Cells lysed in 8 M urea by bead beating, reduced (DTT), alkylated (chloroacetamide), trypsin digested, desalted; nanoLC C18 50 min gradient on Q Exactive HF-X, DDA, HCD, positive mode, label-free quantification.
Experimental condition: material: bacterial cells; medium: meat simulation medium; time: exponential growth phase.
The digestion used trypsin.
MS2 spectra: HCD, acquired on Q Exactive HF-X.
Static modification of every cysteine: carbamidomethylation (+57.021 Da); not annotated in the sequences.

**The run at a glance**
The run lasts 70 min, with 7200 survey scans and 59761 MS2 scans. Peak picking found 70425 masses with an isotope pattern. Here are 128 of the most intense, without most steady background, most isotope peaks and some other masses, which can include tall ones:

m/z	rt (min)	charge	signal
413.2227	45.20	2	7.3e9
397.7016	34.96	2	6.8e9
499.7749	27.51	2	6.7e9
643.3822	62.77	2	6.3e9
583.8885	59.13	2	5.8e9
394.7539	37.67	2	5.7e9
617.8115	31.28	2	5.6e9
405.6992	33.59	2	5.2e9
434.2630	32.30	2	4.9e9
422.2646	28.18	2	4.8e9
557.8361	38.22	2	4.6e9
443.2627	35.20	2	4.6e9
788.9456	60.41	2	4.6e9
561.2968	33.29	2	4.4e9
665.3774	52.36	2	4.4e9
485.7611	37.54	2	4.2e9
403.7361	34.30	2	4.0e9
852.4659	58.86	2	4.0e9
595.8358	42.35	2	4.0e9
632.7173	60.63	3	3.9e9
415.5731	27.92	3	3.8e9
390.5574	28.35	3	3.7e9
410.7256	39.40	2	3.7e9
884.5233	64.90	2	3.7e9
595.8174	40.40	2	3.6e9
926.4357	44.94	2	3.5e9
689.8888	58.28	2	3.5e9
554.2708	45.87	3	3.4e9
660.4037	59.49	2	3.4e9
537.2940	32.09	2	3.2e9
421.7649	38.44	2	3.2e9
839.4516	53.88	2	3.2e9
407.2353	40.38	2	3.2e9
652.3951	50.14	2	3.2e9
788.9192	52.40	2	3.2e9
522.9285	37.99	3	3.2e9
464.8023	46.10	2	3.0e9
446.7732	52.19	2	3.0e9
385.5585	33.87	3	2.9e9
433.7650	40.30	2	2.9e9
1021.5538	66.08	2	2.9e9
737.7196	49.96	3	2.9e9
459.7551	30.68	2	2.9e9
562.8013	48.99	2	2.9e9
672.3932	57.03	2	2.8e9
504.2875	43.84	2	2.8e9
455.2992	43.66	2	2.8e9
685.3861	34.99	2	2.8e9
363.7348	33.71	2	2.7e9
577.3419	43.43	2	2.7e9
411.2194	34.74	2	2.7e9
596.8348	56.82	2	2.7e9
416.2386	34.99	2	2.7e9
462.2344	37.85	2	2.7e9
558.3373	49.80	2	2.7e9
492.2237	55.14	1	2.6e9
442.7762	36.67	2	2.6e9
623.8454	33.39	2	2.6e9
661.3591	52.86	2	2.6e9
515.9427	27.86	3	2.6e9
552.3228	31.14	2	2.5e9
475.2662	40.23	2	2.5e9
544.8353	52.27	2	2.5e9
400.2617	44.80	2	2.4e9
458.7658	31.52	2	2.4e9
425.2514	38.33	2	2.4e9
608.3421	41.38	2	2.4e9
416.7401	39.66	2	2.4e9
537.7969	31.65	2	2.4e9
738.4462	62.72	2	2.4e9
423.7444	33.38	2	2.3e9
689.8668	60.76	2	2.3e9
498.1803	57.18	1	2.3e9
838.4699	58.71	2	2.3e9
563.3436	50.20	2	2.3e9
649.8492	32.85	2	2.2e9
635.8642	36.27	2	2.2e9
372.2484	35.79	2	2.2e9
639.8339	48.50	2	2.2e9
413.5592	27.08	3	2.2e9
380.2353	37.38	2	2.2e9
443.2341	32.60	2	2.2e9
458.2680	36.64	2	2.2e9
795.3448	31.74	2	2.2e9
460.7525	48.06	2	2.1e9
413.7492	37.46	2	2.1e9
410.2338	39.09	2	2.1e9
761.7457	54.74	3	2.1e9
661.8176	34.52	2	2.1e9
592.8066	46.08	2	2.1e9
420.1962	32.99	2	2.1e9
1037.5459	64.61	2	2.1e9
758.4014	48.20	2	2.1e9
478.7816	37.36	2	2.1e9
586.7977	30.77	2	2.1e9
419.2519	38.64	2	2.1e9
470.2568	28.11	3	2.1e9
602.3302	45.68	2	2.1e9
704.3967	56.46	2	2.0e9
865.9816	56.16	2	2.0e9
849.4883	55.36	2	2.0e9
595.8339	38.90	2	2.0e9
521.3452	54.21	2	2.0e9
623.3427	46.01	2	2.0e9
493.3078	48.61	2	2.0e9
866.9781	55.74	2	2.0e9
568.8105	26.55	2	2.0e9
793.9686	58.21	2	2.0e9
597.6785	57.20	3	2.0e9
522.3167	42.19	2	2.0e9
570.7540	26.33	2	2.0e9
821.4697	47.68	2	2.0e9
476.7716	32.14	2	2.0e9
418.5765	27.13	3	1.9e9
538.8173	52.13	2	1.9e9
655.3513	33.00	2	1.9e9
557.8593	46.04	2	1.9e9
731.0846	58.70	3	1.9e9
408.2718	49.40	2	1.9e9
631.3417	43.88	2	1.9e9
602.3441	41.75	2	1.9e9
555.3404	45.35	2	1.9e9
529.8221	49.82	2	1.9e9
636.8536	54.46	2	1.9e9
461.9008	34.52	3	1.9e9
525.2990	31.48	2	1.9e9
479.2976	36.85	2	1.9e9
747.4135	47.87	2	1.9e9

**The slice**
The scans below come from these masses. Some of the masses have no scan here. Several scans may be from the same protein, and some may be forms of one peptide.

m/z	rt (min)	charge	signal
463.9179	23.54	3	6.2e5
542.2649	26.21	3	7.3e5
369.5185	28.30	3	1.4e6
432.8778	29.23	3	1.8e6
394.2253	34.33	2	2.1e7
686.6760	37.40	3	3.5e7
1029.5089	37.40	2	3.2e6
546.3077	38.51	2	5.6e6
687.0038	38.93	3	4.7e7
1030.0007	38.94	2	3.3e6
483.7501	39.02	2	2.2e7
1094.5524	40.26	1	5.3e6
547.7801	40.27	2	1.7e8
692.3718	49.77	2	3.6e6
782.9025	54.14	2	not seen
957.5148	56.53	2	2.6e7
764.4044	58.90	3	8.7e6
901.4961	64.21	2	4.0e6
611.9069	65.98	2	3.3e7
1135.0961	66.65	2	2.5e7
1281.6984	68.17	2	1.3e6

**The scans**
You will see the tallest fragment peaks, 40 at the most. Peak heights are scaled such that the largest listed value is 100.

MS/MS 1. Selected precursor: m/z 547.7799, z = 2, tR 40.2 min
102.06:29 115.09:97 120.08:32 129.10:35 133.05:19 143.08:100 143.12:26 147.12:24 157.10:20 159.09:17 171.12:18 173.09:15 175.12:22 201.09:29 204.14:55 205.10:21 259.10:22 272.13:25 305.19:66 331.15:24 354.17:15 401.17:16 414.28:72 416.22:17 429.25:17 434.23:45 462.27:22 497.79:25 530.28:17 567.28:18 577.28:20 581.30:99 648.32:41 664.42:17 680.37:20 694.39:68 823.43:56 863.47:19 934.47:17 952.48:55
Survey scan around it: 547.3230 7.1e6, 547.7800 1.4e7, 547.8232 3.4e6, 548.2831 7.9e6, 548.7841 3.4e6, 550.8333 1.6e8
ID: AAEELFETGK (very strong)
Peak identities:
147.12,y1
204.14,y2
305.19,y3
434.23,y4
581.30,y5
694.39,y6
823.43,y7
952.48,y8
143.08,b2
272.13,b3
401.17,b4
129.10,y1-H2O
416.22,y4-H2O
934.47,y8-H2O
115.09,a2
173.09,AE-CO internal
201.09,AE internal
259.10,EE internal
102.06,Imm-E
120.08,Imm-F
Likely co-fragmented peptide: VACVHIPLGK (2+), giving b2 171.12, b3 331.15, y4 414.28, b5 567.28, y6 664.42, b6 680.37

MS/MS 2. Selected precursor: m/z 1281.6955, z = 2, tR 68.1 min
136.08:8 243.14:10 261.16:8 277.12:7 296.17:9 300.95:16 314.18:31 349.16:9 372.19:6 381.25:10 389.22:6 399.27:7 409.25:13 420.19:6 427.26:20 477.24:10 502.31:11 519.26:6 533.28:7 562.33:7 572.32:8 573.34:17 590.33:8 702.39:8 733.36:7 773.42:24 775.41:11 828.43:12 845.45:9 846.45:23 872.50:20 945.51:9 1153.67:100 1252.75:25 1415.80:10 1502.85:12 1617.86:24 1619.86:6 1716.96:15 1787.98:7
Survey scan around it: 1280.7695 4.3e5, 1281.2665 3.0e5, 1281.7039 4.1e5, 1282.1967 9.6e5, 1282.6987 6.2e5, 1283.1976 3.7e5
ID: EIALYGQAVDSYVPAIVAEALQNK (very strong)
Peak identities:
261.16,y2
389.22,y3
502.31,y4
573.34,y5
702.39,y6
773.42,y7
872.50,y8
1153.67,y11
1252.75,y12
1415.80,y13
1502.85,y14
1617.86,y15
1787.98,y17
243.14,b2
314.18,b3
427.26,b4
590.33,b5
775.41,b7
846.45,b8
945.51,b9
372.19,y3-NH3
296.17,b3-H2O
409.25,b4-H2O
572.32,b5-H2O
828.43,b8-H2O
399.27,a4
562.33,a5
349.16,YGQ internal
381.25,VPAI internal
420.19,YGQA internal
136.08,Imm-Y

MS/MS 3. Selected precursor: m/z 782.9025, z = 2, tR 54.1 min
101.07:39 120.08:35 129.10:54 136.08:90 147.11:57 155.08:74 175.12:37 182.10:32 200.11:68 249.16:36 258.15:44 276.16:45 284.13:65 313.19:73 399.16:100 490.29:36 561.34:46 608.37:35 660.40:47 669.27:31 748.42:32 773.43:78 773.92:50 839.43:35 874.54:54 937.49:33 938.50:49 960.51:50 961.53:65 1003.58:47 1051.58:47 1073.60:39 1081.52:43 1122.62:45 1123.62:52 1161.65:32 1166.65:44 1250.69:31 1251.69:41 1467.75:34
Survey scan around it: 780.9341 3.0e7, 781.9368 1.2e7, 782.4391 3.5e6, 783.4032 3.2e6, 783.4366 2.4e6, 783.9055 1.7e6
ID: PGEDYETIVATIEK (very strong)
Peak identities:
147.11,y1
276.16,y2
490.29,y4
561.34,y5
660.40,y6
874.54,y8
1003.58,y9
1166.65,y10
1467.75,y13
155.08,b2
284.13,b3
399.16,b4
129.10,y1-H2O
258.15,y2-H2O
136.08,Imm-Y

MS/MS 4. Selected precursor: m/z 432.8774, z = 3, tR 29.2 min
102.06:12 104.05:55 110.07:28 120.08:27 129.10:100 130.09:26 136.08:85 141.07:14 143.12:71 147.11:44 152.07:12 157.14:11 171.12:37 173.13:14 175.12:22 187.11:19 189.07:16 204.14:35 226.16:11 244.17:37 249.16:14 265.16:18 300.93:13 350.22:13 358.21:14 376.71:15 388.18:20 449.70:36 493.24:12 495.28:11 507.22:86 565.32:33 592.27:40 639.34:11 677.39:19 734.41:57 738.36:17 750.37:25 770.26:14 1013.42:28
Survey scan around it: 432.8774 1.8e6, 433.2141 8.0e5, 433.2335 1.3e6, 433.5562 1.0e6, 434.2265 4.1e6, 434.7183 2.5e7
ID: IGLN[Deamidated]CDQHNPK (very strong)
Peak identities:
147.11,y1
244.17,y2
358.21,y3
495.28,y4
738.36,y6
449.70,y7++
1013.42,y8
507.22,y8++
592.27,y10++
171.12,b2
129.10,y1-H2O
130.09,y1-NH3
226.16,y2-H2O
143.12,a2
110.07,Imm-H

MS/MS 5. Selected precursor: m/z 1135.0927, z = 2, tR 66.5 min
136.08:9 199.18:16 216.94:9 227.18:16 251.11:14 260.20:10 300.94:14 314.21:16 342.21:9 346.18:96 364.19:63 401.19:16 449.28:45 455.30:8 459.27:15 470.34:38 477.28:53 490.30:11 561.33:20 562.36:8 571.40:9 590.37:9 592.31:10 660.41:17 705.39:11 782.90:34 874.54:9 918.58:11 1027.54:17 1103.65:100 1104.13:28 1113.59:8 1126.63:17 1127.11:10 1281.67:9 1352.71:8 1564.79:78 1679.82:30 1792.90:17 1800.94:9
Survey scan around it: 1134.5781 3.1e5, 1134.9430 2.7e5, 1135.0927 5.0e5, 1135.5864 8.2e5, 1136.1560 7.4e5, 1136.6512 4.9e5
Relative to scan 3, this peptide measures about 704.38 Da heavier. Shared peaks include that scan's y4, y5, y6 and y8.
ID: YSLIIDPGEDYETIVATIEK (strong)
Peak identities:
490.30,y4
561.33,y5
660.41,y6
874.54,y8
1281.67,y11
1564.79,y14
782.90,y14++
1679.82,y15
1792.90,y16
251.11,b2
364.19,b3
477.28,b4
590.37,b5
705.39,b6
346.18,b3-H2O
459.27,b4-H2O
449.28,a4
562.36,a5
199.18,LI-CO internal
227.18,LI internal
314.21,SLI internal
342.21,IID internal
455.30,LIID internal
136.08,Imm-Y

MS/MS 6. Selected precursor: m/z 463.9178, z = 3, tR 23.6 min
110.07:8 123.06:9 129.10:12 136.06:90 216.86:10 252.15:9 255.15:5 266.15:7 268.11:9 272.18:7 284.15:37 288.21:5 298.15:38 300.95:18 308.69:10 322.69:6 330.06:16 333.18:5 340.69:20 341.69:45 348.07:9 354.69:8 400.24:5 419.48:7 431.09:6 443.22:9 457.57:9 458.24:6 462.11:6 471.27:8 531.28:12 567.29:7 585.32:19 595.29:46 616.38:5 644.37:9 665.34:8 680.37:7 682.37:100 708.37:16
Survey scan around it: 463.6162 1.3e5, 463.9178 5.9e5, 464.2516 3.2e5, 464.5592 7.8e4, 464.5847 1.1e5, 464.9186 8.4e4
ID: GRPM[Oxidation]HLPNAQPR (very strong)
Peak identities:
272.18,y2
400.24,y3
471.27,y4
585.32,y5
682.37,y6
341.69,y6++
595.29,b5
298.15,b5++
708.37,b6
354.69,b6++
255.15,y2-NH3
665.34,y6-NH3
333.18,y6-NH3++
531.28,b5-CH4SO
567.29,a5
458.24,precursor-NH3+++
110.07,Imm-H

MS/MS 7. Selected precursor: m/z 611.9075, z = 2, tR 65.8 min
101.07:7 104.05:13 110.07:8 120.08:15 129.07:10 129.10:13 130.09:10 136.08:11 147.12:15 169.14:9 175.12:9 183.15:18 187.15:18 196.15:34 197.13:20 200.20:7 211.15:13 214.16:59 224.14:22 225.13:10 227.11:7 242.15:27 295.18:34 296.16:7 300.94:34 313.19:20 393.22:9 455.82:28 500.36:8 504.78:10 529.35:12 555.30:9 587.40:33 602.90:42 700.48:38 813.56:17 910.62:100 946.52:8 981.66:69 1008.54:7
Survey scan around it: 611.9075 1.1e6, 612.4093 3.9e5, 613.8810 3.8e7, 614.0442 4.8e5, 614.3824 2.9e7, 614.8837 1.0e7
ID: QIAPLLSVILR (very strong)
Peak identities:
175.12,y1
500.36,y4
587.40,y5
700.48,y6
910.62,y8
455.82,y8++
981.66,y9
242.15,b2
313.19,b3
224.14,b2-H2O
225.13,b2-NH3
295.18,b3-H2O
296.16,b3-NH3
393.22,b4-NH3
101.07,a1
214.16,a2
602.90,precursor-H2O++
183.15,PL-CO internal
211.15,PL internal

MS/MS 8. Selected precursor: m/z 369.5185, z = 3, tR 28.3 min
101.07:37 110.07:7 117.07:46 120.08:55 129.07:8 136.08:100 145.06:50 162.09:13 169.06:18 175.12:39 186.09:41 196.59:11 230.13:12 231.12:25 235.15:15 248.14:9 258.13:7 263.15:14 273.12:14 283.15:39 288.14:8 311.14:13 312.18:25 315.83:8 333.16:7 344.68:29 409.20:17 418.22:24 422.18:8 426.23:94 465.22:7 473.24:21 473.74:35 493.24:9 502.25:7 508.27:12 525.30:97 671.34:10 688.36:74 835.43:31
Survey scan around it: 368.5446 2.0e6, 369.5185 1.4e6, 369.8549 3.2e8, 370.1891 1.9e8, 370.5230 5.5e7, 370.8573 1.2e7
ID: unidentified

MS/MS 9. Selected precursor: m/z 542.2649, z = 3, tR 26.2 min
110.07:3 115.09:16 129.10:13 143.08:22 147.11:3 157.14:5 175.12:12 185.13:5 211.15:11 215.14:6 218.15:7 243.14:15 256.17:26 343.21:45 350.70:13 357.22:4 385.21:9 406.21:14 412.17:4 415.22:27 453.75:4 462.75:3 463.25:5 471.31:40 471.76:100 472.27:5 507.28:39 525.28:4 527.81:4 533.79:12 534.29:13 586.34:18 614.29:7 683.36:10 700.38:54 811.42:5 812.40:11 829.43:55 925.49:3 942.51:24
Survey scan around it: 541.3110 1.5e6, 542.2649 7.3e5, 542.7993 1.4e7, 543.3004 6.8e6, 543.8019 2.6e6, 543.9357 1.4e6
ID: unknown

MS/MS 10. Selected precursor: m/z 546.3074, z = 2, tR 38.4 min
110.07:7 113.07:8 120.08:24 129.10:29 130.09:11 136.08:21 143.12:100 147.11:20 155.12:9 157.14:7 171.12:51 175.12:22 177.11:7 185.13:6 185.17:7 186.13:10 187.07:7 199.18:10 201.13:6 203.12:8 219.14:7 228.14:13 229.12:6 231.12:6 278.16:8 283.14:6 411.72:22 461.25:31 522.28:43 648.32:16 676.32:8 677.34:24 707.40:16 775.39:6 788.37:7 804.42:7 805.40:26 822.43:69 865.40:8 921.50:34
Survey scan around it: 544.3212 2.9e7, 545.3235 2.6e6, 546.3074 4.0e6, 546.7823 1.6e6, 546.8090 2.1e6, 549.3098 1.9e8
ID: GIVN[Deamidated]GKPFMK (very strong)
Peak identities:
147.11,y1
278.16,y2
522.28,y4
707.40,y6
822.43,y7
411.72,y7++
921.50,y8
461.25,y8++
171.12,b2
129.10,y1-H2O
130.09,y1-NH3
805.40,y7-NH3
143.12,a2
186.13,GK internal
120.08,Imm-F

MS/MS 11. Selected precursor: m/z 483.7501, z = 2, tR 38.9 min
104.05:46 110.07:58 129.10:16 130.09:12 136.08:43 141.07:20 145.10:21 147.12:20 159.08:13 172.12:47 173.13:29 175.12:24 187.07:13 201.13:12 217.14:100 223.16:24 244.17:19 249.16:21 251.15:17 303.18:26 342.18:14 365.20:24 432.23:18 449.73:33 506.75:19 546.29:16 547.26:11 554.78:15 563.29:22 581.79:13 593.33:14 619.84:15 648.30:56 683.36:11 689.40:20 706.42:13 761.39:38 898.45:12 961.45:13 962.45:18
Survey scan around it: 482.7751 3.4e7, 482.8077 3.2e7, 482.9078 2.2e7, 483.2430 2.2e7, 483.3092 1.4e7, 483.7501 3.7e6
ID: TAEELFEK (weak)
Peak identities:
147.12,y1
130.09,y1-NH3
145.10,a2

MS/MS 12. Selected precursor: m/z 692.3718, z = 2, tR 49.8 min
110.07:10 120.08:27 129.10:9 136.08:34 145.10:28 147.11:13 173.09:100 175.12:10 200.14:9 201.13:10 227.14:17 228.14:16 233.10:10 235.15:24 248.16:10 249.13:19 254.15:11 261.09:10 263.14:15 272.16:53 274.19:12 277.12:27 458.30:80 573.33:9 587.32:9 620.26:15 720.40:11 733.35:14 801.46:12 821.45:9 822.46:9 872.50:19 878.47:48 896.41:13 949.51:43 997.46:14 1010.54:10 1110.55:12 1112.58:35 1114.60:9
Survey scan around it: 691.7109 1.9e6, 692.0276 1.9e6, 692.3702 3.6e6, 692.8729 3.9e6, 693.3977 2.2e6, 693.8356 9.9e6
ID: TAVYAGTFDPLTK (very strong)
Peak identities:
147.11,y1
248.16,y2
458.30,y4
573.33,y5
720.40,y6
821.45,y7
878.47,y8
949.51,y9
1112.58,y10
173.09,b2
272.16,b3
129.10,y1-H2O
254.15,b3-H2O
145.10,a2
235.15,VY-CO internal
249.13,TF internal
263.14,VY internal
120.08,Imm-F
136.08,Imm-Y
822.46,y7 isotope

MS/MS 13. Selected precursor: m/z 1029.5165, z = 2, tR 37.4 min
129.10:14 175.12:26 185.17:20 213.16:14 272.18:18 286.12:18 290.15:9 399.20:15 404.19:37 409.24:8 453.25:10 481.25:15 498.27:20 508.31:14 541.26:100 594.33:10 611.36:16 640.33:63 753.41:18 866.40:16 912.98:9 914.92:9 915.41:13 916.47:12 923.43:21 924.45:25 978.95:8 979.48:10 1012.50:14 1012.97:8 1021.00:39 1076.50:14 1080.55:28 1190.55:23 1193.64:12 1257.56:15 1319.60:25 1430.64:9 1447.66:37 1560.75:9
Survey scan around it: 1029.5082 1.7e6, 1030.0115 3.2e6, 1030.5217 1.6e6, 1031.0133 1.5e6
ID: IVNGNIQENCYIVHNDR (strong)
Peak identities:
175.12,y1
290.15,y2
404.19,y3
541.26,y4
640.33,y5
753.41,y6
916.47,y7
1076.50,y8
1190.55,y9
1319.60,y10
1447.66,y11
1560.75,y12
866.40,y14++
923.43,y15++
213.16,b2
498.27,b5
611.36,b6
1430.64,y11-NH3
914.92,y15-NH3++
481.25,b5-NH3
594.33,b6-NH3
185.17,a2
1021.00,precursor-NH3++
286.12,NGN internal
399.20,NGNI internal

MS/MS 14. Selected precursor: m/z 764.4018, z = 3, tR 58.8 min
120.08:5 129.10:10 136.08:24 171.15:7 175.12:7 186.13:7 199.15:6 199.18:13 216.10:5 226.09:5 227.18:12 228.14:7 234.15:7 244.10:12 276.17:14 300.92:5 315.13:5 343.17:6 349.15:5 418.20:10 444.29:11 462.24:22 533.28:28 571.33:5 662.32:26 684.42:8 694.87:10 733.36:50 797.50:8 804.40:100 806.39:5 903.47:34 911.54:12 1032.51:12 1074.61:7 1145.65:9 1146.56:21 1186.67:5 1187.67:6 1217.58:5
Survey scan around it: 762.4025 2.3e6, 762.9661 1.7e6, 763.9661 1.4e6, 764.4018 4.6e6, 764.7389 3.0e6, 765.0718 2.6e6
ID: GKGIGSALLNYANEVAAEAGETR (very strong)
Peak identities:
175.12,y1
276.17,y2
462.24,y4
533.28,y5
662.32,y6
733.36,y7
804.40,y8
903.47,y9
1032.51,y10
1146.56,y11
186.13,b2
571.33,b7
684.42,b8
797.50,b9
911.54,b10
1074.61,b11
1145.65,b12
694.87,b14++
199.18,LL-CO internal
216.10,GSA internal
226.09,NE-H2O internal
227.18,LL internal
228.14,LN internal
244.10,NE internal
315.13,ANE internal
343.17,NEV internal
349.15,NYA internal
136.08,Imm-Y

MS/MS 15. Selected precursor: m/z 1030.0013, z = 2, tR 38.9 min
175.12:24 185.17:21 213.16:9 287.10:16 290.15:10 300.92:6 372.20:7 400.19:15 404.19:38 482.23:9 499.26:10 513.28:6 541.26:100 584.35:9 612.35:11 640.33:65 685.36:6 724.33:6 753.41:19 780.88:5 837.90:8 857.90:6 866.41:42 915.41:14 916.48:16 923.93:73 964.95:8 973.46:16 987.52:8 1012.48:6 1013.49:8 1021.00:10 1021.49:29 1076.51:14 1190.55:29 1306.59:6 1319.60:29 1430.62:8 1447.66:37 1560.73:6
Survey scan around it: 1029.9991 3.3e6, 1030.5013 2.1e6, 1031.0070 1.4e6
Relative to scan 13, this peptide measures about 0.97 Da heavier. Recurring here: that scan's y6, y7, y8, y9, y10, y11, y12 and y14++. Moved by the same mass, divided by the ion's charge: scan 13's y15++ to 923.93.
ID: IVN[Deamidated]GNIQENCYIVHNDR (very strong)
Peak identities:
175.12,y1
290.15,y2
404.19,y3
541.26,y4
640.33,y5
753.41,y6
916.48,y7
1076.51,y8
1190.55,y9
1319.60,y10
1447.66,y11
724.33,y11++
1560.73,y12
780.88,y12++
837.90,y13++
866.41,y14++
923.93,y15++
973.46,y16++
213.16,b2
499.26,b5
612.35,b6
1306.59,b11
1430.62,y11-NH3
857.90,y14-NH3++
915.41,y15-NH3++
964.95,y16-NH3++
482.23,b5-NH3
185.17,a2
584.35,a6
1021.00,precursor-H2O++
1021.49,precursor-NH3++
287.10,N[Deamidated]GN internal
400.19,N[Deamidated]GNI internal

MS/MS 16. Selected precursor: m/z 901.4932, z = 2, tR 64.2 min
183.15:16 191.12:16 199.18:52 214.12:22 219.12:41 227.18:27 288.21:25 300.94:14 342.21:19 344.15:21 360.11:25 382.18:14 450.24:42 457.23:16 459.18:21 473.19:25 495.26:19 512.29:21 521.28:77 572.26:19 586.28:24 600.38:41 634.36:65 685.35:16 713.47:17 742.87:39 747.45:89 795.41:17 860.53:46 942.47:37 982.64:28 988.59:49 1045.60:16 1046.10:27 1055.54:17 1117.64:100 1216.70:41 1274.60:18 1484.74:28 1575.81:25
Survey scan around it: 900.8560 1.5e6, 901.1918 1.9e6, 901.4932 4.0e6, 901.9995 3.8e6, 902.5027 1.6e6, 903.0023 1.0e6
ID: LLDDEVEQIIIASTSR (very strong)
Peak identities:
450.24,y4
521.28,y5
634.36,y6
747.45,y7
860.53,y8
988.59,y9
1117.64,y10
1216.70,y11
1575.81,y14
227.18,b2
342.21,b3
457.23,b4
586.28,b5
685.35,b6
1055.54,b9
199.18,a2
344.15,LDD internal
360.11,DDE internal
459.18,DDEV internal
473.19,LDDE internal

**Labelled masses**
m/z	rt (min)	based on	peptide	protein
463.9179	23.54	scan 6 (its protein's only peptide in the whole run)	GRPM[Oxidation]HLPNAQPR	Putative metal-dependent HD phosphohydrolase (A0A2X0QCG2) (rests on one peptide)
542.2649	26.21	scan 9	unassigned	-
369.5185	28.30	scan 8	unassigned	-
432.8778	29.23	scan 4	IGLN[Deamidated]CDQHNPK	Acetyltransferase (A0A1D2K5U5)
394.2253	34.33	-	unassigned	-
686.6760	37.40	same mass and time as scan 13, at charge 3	IVNGNIQENCYIVHNDR	yqgX
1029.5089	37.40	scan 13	IVNGNIQENCYIVHNDR	yqgX
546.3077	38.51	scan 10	GIVN[Deamidated]GKPFMK	Uncharacterized protein (A0A1D2KNQ8)
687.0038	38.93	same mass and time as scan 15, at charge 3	IVN[Deamidated]GNIQENCYIVHNDR	yqgX
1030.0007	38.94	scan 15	IVN[Deamidated]GNIQENCYIVHNDR	yqgX
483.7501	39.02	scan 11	TAEELFEK (uncertain)	Uncharacterized protein (A0A1D2KNQ8), if the peptide is right
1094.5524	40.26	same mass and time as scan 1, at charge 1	AAEELFETGK	yqgX
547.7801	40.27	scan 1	AAEELFETGK	yqgX
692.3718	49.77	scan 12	TAVYAGTFDPLTK	coaD
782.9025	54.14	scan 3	PGEDYETIVATIEK	yqgX
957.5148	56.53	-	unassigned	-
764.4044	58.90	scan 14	GKGIGSALLNYANEVAAEAGETR	Acetyltransferase (A0A1D2K5U5)
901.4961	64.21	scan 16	LLDDEVEQIIIASTSR	Putative membrane hydrolase (YfhP) (A0A2X0QKC4)
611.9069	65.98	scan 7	QIAPLLSVILR	Acetyltransferase (A0A1D2K5U5)
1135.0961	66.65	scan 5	YSLIIDPGEDYETIVATIEK	yqgX
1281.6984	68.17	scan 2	EIALYGQAVDSYVPAIVAEALQNK	coaD

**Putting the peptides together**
- Scans 1, 3, 5, 13 and 15: 4 peptides of MBL fold metallo-hydrolase (yqgX, A0A1D2KCQ7). These scans cover residues 7-43 and 104-113 of its 205 residues.
- Scans 2 and 12: 2 peptides of Phosphopantetheine adenylyltransferase (coaD, A0A291C119). These scans cover residues 5-17 and 135-158 of its 164 residues.
- Scans 4, 7 and 14: 3 peptides of Acetyltransferase (BTBSAS_190029, A0A1D2K5U5). These scans cover residues 12-22 and 125-158 of its 194 residues.